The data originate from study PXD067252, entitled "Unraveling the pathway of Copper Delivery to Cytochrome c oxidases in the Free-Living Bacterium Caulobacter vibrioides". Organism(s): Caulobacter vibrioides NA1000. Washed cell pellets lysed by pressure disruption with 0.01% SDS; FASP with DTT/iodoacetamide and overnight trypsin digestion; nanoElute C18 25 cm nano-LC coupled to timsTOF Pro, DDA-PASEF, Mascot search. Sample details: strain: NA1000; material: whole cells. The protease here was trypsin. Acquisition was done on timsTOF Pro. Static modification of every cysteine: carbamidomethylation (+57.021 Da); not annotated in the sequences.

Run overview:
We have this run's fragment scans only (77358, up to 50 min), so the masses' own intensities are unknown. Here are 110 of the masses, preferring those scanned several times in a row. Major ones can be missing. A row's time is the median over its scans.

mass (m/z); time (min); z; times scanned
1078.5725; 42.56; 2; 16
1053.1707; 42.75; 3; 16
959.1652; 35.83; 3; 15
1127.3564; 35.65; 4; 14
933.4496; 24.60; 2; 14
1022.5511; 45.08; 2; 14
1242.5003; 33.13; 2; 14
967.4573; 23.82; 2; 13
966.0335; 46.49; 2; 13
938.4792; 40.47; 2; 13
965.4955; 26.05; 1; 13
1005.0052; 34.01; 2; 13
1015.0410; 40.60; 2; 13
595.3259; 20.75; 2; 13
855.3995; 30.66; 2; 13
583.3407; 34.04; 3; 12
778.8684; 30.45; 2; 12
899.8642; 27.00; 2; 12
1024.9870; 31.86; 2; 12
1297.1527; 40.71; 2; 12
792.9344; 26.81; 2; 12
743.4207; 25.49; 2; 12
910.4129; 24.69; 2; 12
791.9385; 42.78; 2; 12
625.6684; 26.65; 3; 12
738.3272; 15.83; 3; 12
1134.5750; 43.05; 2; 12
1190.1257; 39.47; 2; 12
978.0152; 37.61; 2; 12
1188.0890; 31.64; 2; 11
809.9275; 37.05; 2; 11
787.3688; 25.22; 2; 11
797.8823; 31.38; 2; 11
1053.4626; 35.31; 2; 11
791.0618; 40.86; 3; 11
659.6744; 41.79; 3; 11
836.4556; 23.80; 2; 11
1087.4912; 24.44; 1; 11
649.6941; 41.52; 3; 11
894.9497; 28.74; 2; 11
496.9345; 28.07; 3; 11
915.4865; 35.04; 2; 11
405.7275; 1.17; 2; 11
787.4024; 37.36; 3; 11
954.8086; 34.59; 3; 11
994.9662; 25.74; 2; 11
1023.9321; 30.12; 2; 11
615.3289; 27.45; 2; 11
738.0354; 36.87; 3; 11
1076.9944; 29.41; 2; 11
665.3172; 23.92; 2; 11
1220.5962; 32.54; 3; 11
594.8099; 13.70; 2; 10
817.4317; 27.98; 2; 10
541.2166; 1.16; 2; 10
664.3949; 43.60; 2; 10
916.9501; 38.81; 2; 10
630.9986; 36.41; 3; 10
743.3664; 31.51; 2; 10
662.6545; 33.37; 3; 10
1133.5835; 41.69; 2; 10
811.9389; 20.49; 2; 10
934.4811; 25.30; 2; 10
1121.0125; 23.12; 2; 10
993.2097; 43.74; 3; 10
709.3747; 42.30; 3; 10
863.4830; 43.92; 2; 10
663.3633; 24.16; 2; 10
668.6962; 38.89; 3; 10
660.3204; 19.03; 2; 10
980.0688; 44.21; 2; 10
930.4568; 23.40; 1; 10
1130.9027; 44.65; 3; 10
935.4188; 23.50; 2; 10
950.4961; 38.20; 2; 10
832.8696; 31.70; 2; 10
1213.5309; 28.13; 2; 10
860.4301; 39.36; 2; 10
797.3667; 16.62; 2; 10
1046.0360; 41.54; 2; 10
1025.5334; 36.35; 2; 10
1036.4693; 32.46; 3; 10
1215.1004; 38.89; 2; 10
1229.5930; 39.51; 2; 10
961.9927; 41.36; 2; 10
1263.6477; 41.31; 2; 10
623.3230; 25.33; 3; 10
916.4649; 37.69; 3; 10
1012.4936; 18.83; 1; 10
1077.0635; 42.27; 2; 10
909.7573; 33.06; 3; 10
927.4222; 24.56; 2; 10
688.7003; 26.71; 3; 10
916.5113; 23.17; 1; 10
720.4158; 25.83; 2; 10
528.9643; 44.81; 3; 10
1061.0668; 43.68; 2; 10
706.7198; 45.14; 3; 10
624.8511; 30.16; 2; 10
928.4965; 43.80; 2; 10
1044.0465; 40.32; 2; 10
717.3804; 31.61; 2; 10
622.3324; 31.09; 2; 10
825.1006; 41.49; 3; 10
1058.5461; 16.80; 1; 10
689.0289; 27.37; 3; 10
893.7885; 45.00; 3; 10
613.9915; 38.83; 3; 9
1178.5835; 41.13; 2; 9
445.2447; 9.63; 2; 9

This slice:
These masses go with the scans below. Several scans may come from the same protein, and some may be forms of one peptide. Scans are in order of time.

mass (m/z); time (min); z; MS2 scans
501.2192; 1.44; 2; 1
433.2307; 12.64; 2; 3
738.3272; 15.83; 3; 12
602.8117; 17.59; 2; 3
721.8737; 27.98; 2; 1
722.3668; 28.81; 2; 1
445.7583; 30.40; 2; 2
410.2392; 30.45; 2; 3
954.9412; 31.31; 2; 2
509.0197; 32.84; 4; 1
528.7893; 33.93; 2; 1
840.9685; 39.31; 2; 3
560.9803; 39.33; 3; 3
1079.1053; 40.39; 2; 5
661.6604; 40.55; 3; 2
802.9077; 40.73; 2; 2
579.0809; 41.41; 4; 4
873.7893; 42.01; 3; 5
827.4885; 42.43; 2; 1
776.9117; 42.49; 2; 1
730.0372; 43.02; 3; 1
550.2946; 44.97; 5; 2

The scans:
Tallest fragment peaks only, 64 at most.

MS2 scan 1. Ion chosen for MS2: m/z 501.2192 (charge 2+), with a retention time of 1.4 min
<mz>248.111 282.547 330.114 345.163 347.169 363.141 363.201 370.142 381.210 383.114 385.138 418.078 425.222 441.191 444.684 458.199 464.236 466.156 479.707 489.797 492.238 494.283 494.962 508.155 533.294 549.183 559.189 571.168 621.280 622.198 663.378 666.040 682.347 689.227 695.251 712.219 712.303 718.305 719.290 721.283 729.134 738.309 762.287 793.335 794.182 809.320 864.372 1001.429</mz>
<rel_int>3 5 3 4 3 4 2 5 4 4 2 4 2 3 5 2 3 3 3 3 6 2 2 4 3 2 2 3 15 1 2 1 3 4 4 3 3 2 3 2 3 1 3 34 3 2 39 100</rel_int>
Call: HAGDEETSR (firm, 99%)
Source protein: Nucleotidyltransferase-like domain-containing protein (CCNA_00992, A0A0H3C579)
Matched peaks: precursor+ 1001.429; y8+ 864.372; y7+ 793.335; y5+ 621.280; y4+ 492.238; b4-H2O+ 363.141; b3-H2O+ 248.111; y6-NH3+ 719.290; y3+ 363.201; y6-H2O+ 718.305; b8-H2O+ 809.320

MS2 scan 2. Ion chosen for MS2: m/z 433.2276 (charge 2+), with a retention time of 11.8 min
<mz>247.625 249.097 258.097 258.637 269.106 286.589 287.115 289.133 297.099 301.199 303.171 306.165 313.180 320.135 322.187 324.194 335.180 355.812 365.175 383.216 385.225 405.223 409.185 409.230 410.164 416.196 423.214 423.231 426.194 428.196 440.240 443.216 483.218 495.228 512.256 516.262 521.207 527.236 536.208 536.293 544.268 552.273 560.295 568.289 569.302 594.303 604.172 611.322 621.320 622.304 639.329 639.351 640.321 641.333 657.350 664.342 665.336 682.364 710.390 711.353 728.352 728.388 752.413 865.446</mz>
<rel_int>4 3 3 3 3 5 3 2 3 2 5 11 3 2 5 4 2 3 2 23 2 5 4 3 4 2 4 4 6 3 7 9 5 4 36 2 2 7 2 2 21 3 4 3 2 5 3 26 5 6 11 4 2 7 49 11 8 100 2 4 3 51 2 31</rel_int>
Call: HALTHMR (firm, 99%)
Source protein: D-xylose 1-dehydrogenase (CCNA_00246, A0A0H3C5H2)
Matched peaks: y6+ 728.388; y5+ 657.350; precursor+ 865.446; y4+ 544.268; y2+ 306.165; y5-H2O+ 639.329; y3+ 443.216; y4-NH3+ 527.236; y3-NH3+ 426.194; b4-H2O+ 405.223; b3+ 322.187; y6-NH3+ 711.353; b4+ 423.231; b5+ 560.295; y5-NH3+ 640.321; y2-NH3+ 289.133; y6-H2O+ 710.390

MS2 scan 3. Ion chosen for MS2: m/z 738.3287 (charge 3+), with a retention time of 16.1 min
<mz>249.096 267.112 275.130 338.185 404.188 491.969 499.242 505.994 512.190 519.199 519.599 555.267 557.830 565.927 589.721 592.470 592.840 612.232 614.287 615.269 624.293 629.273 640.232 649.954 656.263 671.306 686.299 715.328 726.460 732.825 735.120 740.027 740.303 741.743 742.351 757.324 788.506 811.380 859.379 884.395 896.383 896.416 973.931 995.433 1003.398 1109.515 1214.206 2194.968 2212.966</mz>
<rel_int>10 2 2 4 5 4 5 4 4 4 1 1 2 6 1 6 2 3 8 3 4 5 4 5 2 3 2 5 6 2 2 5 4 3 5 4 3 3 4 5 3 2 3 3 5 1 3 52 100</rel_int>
Call: EHHDHGAPSHITHSGDAHDR (good, 90%)
Source protein: Host cell attachment protein (CCNA_02604, A0A0H3CAZ2)
Matched peaks: precursor+ 2212.966; b2-H2O+ 249.096; y11-H2O++ 614.287; y14-NH3++ 742.351; y13++ 715.328; y7+ 757.324; b4+ 519.199; y7-NH3+ 740.303; y9+ 995.433; y17-H2O++ 896.383; y18++ 973.931; b5+ 656.263; b2+ 267.112

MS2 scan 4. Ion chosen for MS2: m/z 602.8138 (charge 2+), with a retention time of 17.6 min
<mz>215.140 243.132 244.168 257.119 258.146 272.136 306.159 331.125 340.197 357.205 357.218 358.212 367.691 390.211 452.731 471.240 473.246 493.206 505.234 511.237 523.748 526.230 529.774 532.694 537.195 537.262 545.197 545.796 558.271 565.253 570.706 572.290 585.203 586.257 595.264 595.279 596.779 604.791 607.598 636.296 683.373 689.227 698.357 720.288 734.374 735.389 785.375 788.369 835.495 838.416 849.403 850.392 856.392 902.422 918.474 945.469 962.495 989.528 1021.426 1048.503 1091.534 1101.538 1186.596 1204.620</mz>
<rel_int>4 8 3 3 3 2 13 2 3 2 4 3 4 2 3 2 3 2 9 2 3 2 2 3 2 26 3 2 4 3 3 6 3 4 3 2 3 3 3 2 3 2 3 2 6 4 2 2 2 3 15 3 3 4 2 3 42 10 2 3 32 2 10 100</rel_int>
Call: IELDKTDTNR (firm, 99%)
Source protein: ABC membrane transporter, periplasmic component (CCNA_02405, A0A0H3C9P7)
Matched peaks: y8+ 962.495; y9+ 1091.534; y9-H2O++ 537.262; y7+ 849.403; y4+ 505.234; b2+ 243.132; y6+ 734.374; a2+ 215.140; y6++ 367.691; y8-NH3+ 945.469; b6-NH3+ 683.373; y3+ 390.211; b4+ 471.240; internal DTN 331.125; y2-NH3+ 272.136

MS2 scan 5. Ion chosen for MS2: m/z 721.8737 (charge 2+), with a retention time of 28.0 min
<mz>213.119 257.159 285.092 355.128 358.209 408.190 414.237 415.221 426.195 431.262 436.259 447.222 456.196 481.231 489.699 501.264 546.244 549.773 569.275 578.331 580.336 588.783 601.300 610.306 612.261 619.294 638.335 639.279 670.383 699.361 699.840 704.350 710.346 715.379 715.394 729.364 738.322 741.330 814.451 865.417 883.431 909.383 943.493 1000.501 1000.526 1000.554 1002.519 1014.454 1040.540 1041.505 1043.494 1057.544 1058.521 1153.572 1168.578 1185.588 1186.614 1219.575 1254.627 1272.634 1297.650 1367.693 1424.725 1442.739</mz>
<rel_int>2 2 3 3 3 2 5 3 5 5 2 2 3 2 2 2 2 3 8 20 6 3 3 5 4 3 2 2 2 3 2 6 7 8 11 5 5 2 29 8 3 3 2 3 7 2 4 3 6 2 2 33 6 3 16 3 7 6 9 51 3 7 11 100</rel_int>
Call: GLSQGGEVHFNGIK (firm, 99%)
Source protein: ABC membrane transporter, periplasmic component (CCNA_02405, A0A0H3C9P7)
Matched peaks: precursor+ 1442.739; y12+ 1272.634; y10+ 1057.544; y7+ 814.451; y5+ 578.331; y11-NH3+ 1168.578; y6+ 715.394; y12-H2O+ 1254.627; b9+ 865.417; y13-H2O+ 1367.693; y9+ 1000.526; b8-H2O+ 710.346; y4+ 431.262; b5-NH3+ 426.195; y4-NH3+ 414.237; b7-NH3+ 612.261; y11+ 1185.588; y8+ 943.493

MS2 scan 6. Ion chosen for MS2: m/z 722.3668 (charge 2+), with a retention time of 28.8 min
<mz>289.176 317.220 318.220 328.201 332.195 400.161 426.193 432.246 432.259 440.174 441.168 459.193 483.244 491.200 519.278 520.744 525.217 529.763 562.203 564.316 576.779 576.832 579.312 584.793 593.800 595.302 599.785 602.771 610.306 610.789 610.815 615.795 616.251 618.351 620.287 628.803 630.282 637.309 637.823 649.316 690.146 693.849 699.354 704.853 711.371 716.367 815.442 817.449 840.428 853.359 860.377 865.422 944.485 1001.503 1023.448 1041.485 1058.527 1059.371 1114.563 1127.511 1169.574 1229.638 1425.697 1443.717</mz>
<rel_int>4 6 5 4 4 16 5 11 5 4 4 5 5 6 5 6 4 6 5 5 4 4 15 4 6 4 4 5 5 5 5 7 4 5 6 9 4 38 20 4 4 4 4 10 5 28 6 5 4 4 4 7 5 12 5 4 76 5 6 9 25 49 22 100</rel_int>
Against scan 5, the neutral mass is about 0.99 Da heavier. Shared peaks include scan 5's b9+. Shifted by that mass: scan 5's y4+ to 432.246, y5+ to 579.312, y6+ to 716.367, y7+ to 815.442, y8+ to 944.485.
Call: GLSQGGEVHFN(+0.98)GIK (firm, 99%)
Source protein: ABC membrane transporter, periplasmic component (CCNA_02405, A0A0H3C9P7)
Matched peaks: precursor+ 1443.717; y10+ 1058.527; y12++ 637.309; y6+ 716.367; y11-NH3+ 1169.574; internal HFN(+0.98) 400.161; y5+ 579.312; y9+ 1001.503; y4+ 432.246; y12-NH3++ 628.803; b11+ 1127.511; b9+ 865.422; y10++ 529.763; y3+ 317.220; y7+ 815.442; y11++ 593.800; b5-NH3+ 426.193; y8+ 944.485; b13++ 649.316; y13++ 693.849; y6-NH3+ 699.354; y10-NH3+ 1041.485; y11-H2O++ 584.793

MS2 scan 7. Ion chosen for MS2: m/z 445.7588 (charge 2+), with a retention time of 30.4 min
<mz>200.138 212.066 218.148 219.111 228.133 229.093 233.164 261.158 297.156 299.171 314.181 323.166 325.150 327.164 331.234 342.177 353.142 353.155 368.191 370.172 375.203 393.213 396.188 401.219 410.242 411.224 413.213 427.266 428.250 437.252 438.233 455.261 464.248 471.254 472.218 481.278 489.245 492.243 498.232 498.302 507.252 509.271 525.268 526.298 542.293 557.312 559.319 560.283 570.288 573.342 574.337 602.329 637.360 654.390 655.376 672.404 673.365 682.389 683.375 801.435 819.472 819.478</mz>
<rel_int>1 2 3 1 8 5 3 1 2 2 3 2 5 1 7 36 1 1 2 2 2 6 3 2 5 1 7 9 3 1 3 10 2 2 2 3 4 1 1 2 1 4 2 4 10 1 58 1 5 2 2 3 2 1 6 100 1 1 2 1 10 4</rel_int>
Call: AFLNNIAK (firm, 99%)
Source protein: Host cell attachment protein (CCNA_02604, A0A0H3CAZ2)
Matched peaks: y6+ 672.404; y5+ 559.319; internal LNN 342.177; y7+ 819.472; internal LNNI 455.261; y5-NH3+ 542.293; y4-H2O+ 427.266; internal LN 228.133; internal NNIA 413.213; y3+ 331.234; y6-NH3+ 655.376; y7++ 410.242; internal NN 229.093; internal FLNN 489.245; y2+ 218.148; y4-NH3+ 428.250; internal FL-CO 233.164; internal NIA 299.171; internal FLN 375.203; internal FL 261.158; b5+ 560.283; b2+ 219.111; y2-H2O+ 200.138; b6+ 673.365

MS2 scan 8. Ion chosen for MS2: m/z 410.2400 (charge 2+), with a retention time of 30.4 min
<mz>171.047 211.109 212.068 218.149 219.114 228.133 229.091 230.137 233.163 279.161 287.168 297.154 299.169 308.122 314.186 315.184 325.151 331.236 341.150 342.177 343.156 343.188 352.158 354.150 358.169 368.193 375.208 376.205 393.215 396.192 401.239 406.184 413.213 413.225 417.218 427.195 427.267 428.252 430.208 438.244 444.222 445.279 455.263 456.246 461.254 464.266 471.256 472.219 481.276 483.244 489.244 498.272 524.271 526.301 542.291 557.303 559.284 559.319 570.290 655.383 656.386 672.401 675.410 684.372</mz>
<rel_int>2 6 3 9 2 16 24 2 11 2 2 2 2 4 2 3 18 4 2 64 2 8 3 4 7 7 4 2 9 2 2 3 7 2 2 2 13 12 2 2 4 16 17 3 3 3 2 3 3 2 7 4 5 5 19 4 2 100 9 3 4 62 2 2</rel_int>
Against scan 7, this peptide measures about 71.04 Da lighter. Recurring here: scan 7's y2+, y3+, y5+ and y6+. Moved by the same mass: that scan's b5+ to 489.244 (b4+ here).
Call: FLNNIAK (firm, 98%)
Source protein: Host cell attachment protein (CCNA_02604, A0A0H3CAZ2)
Matched peaks: y5+ 559.319; internal LNN 342.177; y6+ 672.401; internal NN 229.091; y5-NH3+ 542.291; internal LNNI 455.263; internal LN 228.133; y4+ 445.279; y4-H2O+ 427.267; y4-NH3+ 428.252; a2+ 233.163; y2+ 218.149; b4+ 489.244; internal NNIA 413.213; y3+ 331.236; b3+ 375.208; y6-NH3+ 655.383; b4-NH3+ 472.219; internal NIA 299.169; precursor-H2O++ 401.239

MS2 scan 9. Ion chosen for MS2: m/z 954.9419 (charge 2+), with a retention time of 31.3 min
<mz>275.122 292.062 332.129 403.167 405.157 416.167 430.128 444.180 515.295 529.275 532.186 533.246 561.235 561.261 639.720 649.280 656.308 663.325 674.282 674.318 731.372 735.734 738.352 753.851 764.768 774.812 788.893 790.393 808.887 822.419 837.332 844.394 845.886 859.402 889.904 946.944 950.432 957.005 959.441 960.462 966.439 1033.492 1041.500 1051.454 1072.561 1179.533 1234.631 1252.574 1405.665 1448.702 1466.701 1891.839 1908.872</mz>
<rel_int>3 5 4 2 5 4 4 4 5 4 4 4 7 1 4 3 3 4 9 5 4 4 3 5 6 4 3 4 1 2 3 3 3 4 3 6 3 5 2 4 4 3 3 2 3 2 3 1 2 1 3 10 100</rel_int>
Call: no confident match

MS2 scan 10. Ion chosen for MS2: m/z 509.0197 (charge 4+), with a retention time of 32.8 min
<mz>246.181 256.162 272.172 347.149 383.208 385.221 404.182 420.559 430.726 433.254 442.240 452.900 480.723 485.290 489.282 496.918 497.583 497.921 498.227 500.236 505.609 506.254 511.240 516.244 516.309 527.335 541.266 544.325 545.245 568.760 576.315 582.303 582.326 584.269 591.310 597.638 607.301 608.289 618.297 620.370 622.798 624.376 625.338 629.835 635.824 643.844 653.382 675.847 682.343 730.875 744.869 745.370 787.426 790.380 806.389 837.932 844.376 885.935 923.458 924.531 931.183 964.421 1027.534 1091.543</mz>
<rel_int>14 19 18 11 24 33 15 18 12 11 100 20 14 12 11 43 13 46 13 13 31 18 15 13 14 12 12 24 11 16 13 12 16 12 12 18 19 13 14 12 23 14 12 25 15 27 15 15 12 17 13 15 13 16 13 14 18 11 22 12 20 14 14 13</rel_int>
Call: RIDGPLHDRPEWLSDVK (tentative, 45%)
Source protein: a variant or close relative of Host cell attachment protein (CCNA_02604, A0A0H3CAZ2), if the peptide is right
Matched peaks: b4+ 442.240; b3+ 385.221; b11++ 643.844; y2+ 246.181; y11-H2O++ 682.343; b15-NH3++ 885.935

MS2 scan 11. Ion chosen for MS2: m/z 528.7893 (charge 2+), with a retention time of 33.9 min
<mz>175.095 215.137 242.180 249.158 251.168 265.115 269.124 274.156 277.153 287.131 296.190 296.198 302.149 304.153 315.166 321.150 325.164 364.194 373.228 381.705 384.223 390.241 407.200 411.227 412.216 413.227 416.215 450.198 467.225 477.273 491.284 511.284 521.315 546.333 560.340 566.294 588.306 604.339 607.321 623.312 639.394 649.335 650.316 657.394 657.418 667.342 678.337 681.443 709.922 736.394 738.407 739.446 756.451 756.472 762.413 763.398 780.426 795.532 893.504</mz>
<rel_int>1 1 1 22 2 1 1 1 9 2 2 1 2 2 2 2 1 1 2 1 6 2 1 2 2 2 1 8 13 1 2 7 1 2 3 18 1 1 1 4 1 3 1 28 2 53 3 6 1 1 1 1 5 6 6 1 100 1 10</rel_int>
Call: YILTVYER (firm, 99%)
Source protein: Homoserine kinase (thrB, B8H4W6)
Matched peaks: y6+ 780.426; y5+ 667.342; a2+ 249.158; y4+ 566.294; y3+ 467.225; y7+ 893.504; b2+ 277.153; y3-NH3+ 450.198; y6-H2O+ 762.413; y5-H2O+ 649.335; y2-NH3+ 287.131; b3+ 390.241; b4+ 491.284; internal LT 215.137; internal LTVY 477.273; y6-NH3+ 763.398; y6-H2O++ 381.705; y5-NH3+ 650.316; y5-H2O++ 325.164

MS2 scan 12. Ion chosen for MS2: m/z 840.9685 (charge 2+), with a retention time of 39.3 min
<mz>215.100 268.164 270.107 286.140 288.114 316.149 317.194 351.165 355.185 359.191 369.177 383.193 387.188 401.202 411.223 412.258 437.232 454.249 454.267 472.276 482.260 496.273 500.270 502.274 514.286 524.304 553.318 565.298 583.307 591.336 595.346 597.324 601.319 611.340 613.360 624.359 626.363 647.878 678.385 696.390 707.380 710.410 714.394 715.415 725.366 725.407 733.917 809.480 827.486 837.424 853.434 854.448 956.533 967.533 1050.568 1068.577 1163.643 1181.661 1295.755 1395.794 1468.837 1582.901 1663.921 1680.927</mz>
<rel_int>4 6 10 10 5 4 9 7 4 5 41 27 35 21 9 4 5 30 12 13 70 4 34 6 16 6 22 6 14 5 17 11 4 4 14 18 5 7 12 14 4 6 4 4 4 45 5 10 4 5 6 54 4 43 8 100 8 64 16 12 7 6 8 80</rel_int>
Call: VDATIITLETAVHAAR (firm, 99%)
Source protein: Host cell attachment protein (CCNA_02604, A0A0H3CAZ2)
Matched peaks: y10+ 1068.577; precursor+ 1680.927; b5-H2O+ 482.260; y11+ 1181.661; y8+ 854.448; y7+ 725.407; y9+ 967.533; b4-H2O+ 369.177; b4+ 387.188; b5+ 500.270; y4+ 454.249; y5+ 553.318; internal DATI 401.202; y6+ 624.359; b6-H2O+ 595.346; b7-H2O+ 696.390; b6+ 613.360; a5+ 472.276; y13+ 1395.794; b3+ 286.140; b8-H2O+ 809.480; y3+ 317.194; y10-H2O+ 1050.568; y11-H2O+ 1163.643; y12++ 647.878; a4+ 359.191; y14++ 733.917; y11++ 591.336; y8-NH3+ 837.424; b7+ 714.394; b8+ 827.486; b2+ 215.100; b9+ 956.533

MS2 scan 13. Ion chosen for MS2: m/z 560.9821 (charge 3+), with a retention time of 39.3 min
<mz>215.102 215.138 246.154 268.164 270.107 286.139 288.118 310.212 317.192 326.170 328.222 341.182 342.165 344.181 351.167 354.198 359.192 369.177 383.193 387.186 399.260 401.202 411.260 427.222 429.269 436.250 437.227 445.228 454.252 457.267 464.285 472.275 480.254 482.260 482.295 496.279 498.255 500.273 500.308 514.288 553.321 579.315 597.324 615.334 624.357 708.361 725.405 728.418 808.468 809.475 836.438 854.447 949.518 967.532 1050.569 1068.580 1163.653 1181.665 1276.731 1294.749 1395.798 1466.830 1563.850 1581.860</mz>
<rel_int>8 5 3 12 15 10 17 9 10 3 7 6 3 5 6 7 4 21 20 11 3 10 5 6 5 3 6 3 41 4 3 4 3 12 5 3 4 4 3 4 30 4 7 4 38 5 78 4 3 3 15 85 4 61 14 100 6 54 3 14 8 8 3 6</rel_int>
The same neutral mass as scan 12, at another charge and at about the same time. Recurring here: that scan's y5+, y6+, y7+, y8+, y9+, y10+, y11+ and y13+.
Call: VDATIITLETAVHAAR (firm, 99%)
Source protein: Host cell attachment protein (CCNA_02604, A0A0H3CAZ2)
Matched peaks: y10+ 1068.580; y8+ 854.447; y7+ 725.405; y9+ 967.532; y11+ 1181.665; y4+ 454.252; y6+ 624.357; y5+ 553.321; b4-H2O+ 369.177; internal DAT 288.118; internal DAT-H2O 270.107; y8-H2O+ 836.438; y12+ 1294.749; y10-H2O+ 1050.569; b5-H2O+ 482.260; b4+ 387.186; internal DATI 401.202; b3+ 286.139; y3+ 317.192; internal TII-H2O 310.212; b2+ 215.102; y14+ 1466.830; y13+ 1395.798; y7-H2O++ 354.198; internal TII 328.222; y11-H2O+ 1163.653; y4-NH3+ 437.227; y15+ 1581.860; internal TLE 344.181; internal TIIT 429.269; internal TI 215.138; a5+ 472.275; a4+ 359.192; internal ITLE 457.267; b5+ 500.273; y9-H2O+ 949.518; y12-H2O+ 1276.731; internal ATII 399.260; y2+ 246.154; internal TLE-H2O 326.170; y15-H2O+ 1563.850; b8-H2O+ 809.475; internal TLET 445.228

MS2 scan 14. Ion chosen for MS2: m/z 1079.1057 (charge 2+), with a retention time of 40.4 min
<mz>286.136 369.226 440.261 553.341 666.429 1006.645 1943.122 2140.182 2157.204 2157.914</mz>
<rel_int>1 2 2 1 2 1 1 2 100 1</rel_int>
Call: VDAVISHNSIDQVILIAPPR (good, 90%)
Source protein: Host cell attachment protein (CCNA_02604, A0A0H3CAZ2)
Matched peaks: precursor+ 2157.204; y4+ 440.261; y3+ 369.226; y6+ 666.429; y9+ 1006.645; y18+ 1943.122; y5+ 553.341; b3+ 286.136

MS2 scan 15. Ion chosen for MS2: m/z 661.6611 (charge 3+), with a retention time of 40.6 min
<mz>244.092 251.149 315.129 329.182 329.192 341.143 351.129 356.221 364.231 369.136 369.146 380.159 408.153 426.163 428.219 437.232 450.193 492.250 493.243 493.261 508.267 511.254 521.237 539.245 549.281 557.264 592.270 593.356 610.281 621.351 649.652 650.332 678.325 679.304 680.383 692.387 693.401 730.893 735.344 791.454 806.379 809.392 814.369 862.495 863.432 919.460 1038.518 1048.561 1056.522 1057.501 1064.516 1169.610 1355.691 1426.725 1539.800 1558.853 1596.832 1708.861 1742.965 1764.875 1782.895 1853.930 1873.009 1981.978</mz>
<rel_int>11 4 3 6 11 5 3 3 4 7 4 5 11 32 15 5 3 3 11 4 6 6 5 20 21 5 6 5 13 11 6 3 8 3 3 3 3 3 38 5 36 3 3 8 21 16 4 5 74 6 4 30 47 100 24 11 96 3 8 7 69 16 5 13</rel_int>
Call: EAGEGLAWLHLAGEGYPGR (firm, 99%)
Source protein: Homoserine kinase (thrB, B8H4W6)
Matched peaks: y13+ 1426.725; y15+ 1596.832; y10+ 1056.522; y17+ 1782.895; y12+ 1355.691; y7+ 735.344; y8+ 806.379; b5-H2O+ 426.163; y11+ 1169.610; y14+ 1539.800; y16++ 863.432; y5+ 549.281; b6-H2O+ 539.245; y9+ 919.460; y18+ 1853.930; b7-H2O+ 610.281; y3+ 329.192; internal GEG 244.092; y6+ 678.325; b4-H2O+ 369.136; y17-H2O+ 1764.875; internal AWLH 508.267; internal WLH 437.232; b6+ 557.264; b10+ 1064.516; y10-H2O+ 1038.518; internal LH 251.149; internal AGEG 315.129; y4+ 492.250; y16-NH3+ 1708.861; b8+ 814.369

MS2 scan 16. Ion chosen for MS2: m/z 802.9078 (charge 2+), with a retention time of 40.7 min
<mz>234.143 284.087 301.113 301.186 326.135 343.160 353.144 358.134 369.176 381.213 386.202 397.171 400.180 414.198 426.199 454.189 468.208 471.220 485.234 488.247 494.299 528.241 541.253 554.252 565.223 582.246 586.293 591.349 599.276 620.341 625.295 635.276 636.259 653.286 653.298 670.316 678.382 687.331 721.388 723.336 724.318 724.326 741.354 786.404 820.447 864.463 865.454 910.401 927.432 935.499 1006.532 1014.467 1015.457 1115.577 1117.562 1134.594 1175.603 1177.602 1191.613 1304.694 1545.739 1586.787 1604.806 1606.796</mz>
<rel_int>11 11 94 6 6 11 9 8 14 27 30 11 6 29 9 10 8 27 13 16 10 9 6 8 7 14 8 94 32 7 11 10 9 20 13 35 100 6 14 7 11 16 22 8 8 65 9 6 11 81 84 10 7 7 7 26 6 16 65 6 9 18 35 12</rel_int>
Call: ANDLGQAAWSPLFSK (firm, 98%)
Source protein: Homoserine kinase (thrB, B8H4W6)
Matched peaks: y6+ 678.382; y5+ 591.349; b3+ 301.113; y9+ 1006.532; y8+ 935.499; y11+ 1191.613; y7+ 864.463; precursor+ 1604.806; b7+ 670.316; b6+ 599.276; a4+ 386.202; b4+ 414.198; y3+ 381.213; b5+ 471.220; y10+ 1134.594; b8+ 741.354; b7-NH3+ 653.286; b8-NH3+ 724.326; b6-NH3+ 582.246; b9+ 927.432; b3-NH3+ 284.087; b4-NH3+ 397.171; y2+ 234.143; internal NDL 343.160; y4+ 494.299; b5-NH3+ 454.189; b10+ 1014.467; b8-H2O+ 723.336; y10-NH3+ 1117.562; y12+ 1304.694; internal NDLG 400.180; b9-NH3+ 910.401
Apparently also in the isolation window: VVMVEDIVTTGLSSR, 2+, precursor 803.43. Ions: y7+ 721.388; b7+ 786.404; y8+ 820.447; y11+ 1177.602

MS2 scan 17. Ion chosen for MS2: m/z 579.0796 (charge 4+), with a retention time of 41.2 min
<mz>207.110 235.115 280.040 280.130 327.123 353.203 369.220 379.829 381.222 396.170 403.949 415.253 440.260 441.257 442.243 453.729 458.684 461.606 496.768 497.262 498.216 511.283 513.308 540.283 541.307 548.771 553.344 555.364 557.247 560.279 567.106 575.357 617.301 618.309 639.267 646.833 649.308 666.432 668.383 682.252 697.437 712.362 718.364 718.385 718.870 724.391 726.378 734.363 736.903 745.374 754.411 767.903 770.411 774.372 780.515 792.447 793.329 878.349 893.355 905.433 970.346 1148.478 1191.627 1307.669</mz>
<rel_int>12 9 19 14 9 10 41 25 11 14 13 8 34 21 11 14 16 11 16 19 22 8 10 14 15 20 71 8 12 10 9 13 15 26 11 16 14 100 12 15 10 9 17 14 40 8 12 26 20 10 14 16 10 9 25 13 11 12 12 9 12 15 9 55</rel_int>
Compared with scan 14, the neutral mass is about 156.09 Da heavier. Recurring here: scan 14's y3+, y4+, y5+ and y6+.
Call: RVDAVISHNSIDQVILIAPPR (firm, 99%)
Source protein: Host cell attachment protein (CCNA_02604, A0A0H3CAZ2)
Matched peaks: y6+ 666.432; y5+ 553.344; b12+ 1307.669; y3+ 369.220; y4+ 440.260; b13++ 718.364; b9++ 496.768; b14++ 767.903; b5+ 541.307; b10++ 540.283; b4+ 442.243; b7-NH3+ 724.391

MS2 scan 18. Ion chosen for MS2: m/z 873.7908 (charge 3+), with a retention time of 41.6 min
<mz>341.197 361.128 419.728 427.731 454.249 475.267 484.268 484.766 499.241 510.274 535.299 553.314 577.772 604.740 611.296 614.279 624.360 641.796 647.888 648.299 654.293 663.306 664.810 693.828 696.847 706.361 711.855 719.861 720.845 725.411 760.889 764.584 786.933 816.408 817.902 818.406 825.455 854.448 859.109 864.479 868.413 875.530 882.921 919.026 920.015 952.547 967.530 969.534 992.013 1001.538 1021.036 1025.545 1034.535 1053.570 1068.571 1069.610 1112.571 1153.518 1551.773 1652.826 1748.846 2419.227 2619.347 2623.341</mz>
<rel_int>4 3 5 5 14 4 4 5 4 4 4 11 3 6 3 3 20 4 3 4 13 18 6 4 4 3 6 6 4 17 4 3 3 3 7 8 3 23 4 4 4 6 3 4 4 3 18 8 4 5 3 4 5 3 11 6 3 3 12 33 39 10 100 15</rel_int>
Relative to scan 13, the neutral mass is about 938.43 Da heavier. The peaks in common include scan 13's y4+, y5+, y6+, y7+, y8+, y9+ and y10+. Shifted by that mass: scan 13's b2+ to 1153.518 (b11+ here).
Call: VTGSDAHDRVDATIITLETAVHAAR (firm, 99%)
Source protein: Host cell attachment protein (CCNA_02604, A0A0H3CAZ2)
Matched peaks: precursor+ 2619.347; b16+ 1652.826; y8+ 854.448; y6+ 624.360; y9+ 967.530; b13++ 663.306; y7+ 725.411; y4+ 454.249; b13-H2O++ 654.293; b15+ 1551.773; y5+ 553.314; y10+ 1068.571; y23+ 2419.227; b16-NH3++ 818.406; b16-H2O++ 817.902; b14++ 719.861; y8++ 427.731; y17++ 919.026; y9-H2O++ 475.267; y9++ 484.268; b11+ 1153.518; y12++ 647.888

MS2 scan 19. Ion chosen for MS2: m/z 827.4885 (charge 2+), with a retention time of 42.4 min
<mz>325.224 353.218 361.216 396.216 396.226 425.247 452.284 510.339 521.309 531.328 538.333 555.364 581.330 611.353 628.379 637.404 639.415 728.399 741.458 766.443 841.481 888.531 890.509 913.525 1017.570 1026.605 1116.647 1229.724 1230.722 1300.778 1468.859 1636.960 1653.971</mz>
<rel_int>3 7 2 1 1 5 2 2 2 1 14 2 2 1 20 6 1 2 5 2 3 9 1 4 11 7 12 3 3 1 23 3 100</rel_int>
Call: GKPAAIVEFLPGLSVR (firm, 99%)
Source protein: Homoserine kinase (thrB, B8H4W6)
Matched peaks: precursor+ 1653.971; y14+ 1468.859; y6+ 628.379; b6+ 538.333; y10+ 1116.647; y9+ 1017.570; y8+ 888.531; internal PAAI 353.218; b10+ 1026.605; b7+ 637.404; y7+ 741.458; b5+ 425.247; b9+ 913.525; y11+ M+1 1230.722; y11+ 1229.724; internal PAAIV 452.284; b8+ 766.443; b6-NH3+ 521.309; y3+ 361.216; internal PAAIVE 581.330; a6+ 510.339; y6-NH3+ 611.353; y12+ 1300.778; y5+ 531.328

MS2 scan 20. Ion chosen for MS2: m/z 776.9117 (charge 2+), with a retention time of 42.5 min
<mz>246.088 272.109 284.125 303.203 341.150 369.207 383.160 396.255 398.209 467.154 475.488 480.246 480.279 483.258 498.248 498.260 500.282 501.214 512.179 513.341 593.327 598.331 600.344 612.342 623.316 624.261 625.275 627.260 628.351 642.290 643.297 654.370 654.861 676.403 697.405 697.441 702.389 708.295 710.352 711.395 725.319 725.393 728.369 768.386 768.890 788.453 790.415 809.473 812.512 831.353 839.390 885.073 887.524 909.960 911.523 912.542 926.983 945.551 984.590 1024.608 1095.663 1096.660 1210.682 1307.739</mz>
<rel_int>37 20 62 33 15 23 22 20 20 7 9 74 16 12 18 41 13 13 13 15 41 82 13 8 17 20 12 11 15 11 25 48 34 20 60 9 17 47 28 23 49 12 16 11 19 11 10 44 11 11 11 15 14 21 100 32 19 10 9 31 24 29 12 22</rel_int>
Call: MNPDAITLVVVAD(-18.01)GR (fair, 80%)
Source protein: Host cell attachment protein (CCNA_02604, A0A0H3CAZ2), if the peptide is right
Matched peaks: y9+ 911.523; y6+ 598.331; internal PDA 284.125; y7+ 697.405; b7-H2O+ 725.319; y13++ 654.370; b2+ 246.088; y10+ 1024.608; y11+ M+1 1096.660; y11+ 1095.663; y14++ 711.395; y13+ 1307.739; y4-NH3+ 383.160; precursor-NH3++ M+1 768.890; y14-H2O++ 702.389; b5-NH3+ 512.179; b6-NH3+ 625.275; y12+ 1210.682; b6+ 642.290; b8-NH3+ 839.390; precursor-NH3++ 768.386

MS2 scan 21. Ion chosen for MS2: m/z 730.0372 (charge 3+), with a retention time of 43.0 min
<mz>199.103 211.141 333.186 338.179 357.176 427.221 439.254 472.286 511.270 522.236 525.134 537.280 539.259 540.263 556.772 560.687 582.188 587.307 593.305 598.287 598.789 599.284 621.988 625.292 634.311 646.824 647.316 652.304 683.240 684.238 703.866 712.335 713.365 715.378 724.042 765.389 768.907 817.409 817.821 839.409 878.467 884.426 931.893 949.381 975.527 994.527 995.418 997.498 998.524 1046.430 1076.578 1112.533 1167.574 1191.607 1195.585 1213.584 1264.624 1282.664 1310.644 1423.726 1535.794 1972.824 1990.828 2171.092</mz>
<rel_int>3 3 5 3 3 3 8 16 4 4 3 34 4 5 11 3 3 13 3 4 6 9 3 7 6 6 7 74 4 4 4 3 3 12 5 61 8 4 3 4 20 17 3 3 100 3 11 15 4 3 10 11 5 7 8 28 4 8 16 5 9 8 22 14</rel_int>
Call: SNSIHPTFIDTPILDGFSAR (firm, 99%)
Source protein: D-xylose 1-dehydrogenase (CCNA_00246, A0A0H3C5H2)
Matched peaks: y9+ 975.527; y6+ 652.304; y7+ 765.389; y5+ 537.280; b11+ 1213.584; y8+ 878.467; b8+ 884.426; b12+ 1310.644; b9+ 997.498; y11-H2O++ 587.307; b10+ 1112.533; b10++ 556.772; y10+ 1076.578; y14-NH3+ 1535.794; internal PILD 439.254; b14++ 768.907; b11-H2O+ 1195.585; y11+ 1191.607; b12-NH3++ 647.316; b11-NH3++ 598.789; b12-H2O++ 646.824; y3+ 333.186; b13+ 1423.726; precursor-H2O+++ 724.042; b5+ 539.259; b5-NH3+ 522.236; b11-H2O++ 598.287; b15-H2O++ 817.409; internal IDTP 427.221

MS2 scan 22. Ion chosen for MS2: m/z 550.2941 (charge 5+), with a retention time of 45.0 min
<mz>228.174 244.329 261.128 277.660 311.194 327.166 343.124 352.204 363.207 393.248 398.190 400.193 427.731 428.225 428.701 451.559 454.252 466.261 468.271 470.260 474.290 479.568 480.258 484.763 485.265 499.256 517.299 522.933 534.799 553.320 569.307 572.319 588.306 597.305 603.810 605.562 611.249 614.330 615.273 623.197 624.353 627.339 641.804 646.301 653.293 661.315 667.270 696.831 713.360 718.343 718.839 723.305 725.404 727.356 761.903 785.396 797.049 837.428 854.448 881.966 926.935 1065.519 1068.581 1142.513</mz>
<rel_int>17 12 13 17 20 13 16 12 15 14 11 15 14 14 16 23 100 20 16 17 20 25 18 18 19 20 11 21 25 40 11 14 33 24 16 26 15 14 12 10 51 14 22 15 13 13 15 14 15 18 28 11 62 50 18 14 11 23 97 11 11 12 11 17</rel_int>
Relative to scan 18, the neutral mass is about 128.08 Da heavier. Shared peaks include scan 18's y4+, y5+, y6+, y7+, y8+, y8++ and y10+. Moved by the same mass, divided by the ion's charge: that scan's b13++ to 727.356 (b14++ here).
Call: KVTGSDAHDRVDATIITLETAVHAAR (good, 90%)
Source protein: Host cell attachment protein (CCNA_02604, A0A0H3CAZ2)
Matched peaks: y4+ 454.252; y8+ 854.448; y7+ 725.404; y6+ 624.353; b14++ 727.356; y5+ 553.320; b6+ 588.306; b14-NH3++ 718.839; y10++ 534.799; y8-NH3+ 837.428; b13+++ 451.559; b15+++ 522.933; b14-H2O++ 718.343; b2+ 228.174; y7++ 363.207; y8++ 427.731; b17-H2O++ 881.966; y10+ 1068.581

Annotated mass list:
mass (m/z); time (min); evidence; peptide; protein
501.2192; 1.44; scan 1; HAGDEETSR; Nucleotidyltransferase-like domain-containing protein (A0A0H3C579)
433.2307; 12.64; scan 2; HALTHMR; D-xylose 1-dehydrogenase (A0A0H3C5H2)
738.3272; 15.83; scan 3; EHHDHGAPSHITHSGDAHDR; Host cell attachment protein (A0A0H3CAZ2)
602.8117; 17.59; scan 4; IELDKTDTNR; ABC membrane transporter, periplasmic component (A0A0H3C9P7)
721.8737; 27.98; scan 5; GLSQGGEVHFNGIK; ABC membrane transporter, periplasmic component (A0A0H3C9P7)
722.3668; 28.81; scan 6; GLSQGGEVHFN(+0.98)GIK; ABC membrane transporter, periplasmic component (A0A0H3C9P7)
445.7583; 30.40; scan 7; AFLNNIAK; Host cell attachment protein (A0A0H3CAZ2)
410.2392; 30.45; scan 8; FLNNIAK; Host cell attachment protein (A0A0H3CAZ2)
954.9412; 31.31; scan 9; unlabelled; -
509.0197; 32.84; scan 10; RIDGPLHDRPEWLSDVK (only a guess); a variant or close relative of Host cell attachment protein (A0A0H3CAZ2), if the peptide is right
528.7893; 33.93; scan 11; YILTVYER; thrB
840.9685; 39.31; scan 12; VDATIITLETAVHAAR; Host cell attachment protein (A0A0H3CAZ2)
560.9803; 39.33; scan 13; VDATIITLETAVHAAR; Host cell attachment protein (A0A0H3CAZ2)
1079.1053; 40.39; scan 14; VDAVISHNSIDQVILIAPPR; Host cell attachment protein (A0A0H3CAZ2)
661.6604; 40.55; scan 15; EAGEGLAWLHLAGEGYPGR; thrB
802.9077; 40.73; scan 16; ANDLGQAAWSPLFSK; thrB
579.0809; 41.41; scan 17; RVDAVISHNSIDQVILIAPPR; Host cell attachment protein (A0A0H3CAZ2)
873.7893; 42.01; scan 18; VTGSDAHDRVDATIITLETAVHAAR; Host cell attachment protein (A0A0H3CAZ2)
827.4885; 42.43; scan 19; GKPAAIVEFLPGLSVR; thrB
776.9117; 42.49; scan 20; MNPDAITLVVVAD(-18.01)GR (uncertain); Host cell attachment protein (A0A0H3CAZ2), if the peptide is right
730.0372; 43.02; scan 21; SNSIHPTFIDTPILDGFSAR; D-xylose 1-dehydrogenase (A0A0H3C5H2)
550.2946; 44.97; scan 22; KVTGSDAHDRVDATIITLETAVHAAR; Host cell attachment protein (A0A0H3CAZ2)

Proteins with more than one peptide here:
- Scans 2 and 21: 2 peptides of D-xylose 1-dehydrogenase (CCNA_00246, A0A0H3C5H2). These scans cover residues 130-136 and 188-207 of its 261 residues.
- Scans 3, 7, 8, 12, 13, 14, 17, 18 and 22: 8 peptides of Host cell attachment protein (CCNA_02604, A0A0H3CAZ2). These scans cover residues 41-60, 64-92 and 108-133 of its 138 residues. Scans 10 and 20 may belong here too.
- Scans 4, 5 and 6: 2 peptides of ABC membrane transporter, periplasmic component (CCNA_02405, A0A0H3C9P7). These scans cover residues 50-63 and 70-79 of its 312 residues.
- Scans 11, 15, 16 and 19: 4 peptides of Homoserine kinase (thrB, B8H4W6). These scans cover residues 48-55, 96-111, 120-138 and 140-154 of its 317 residues.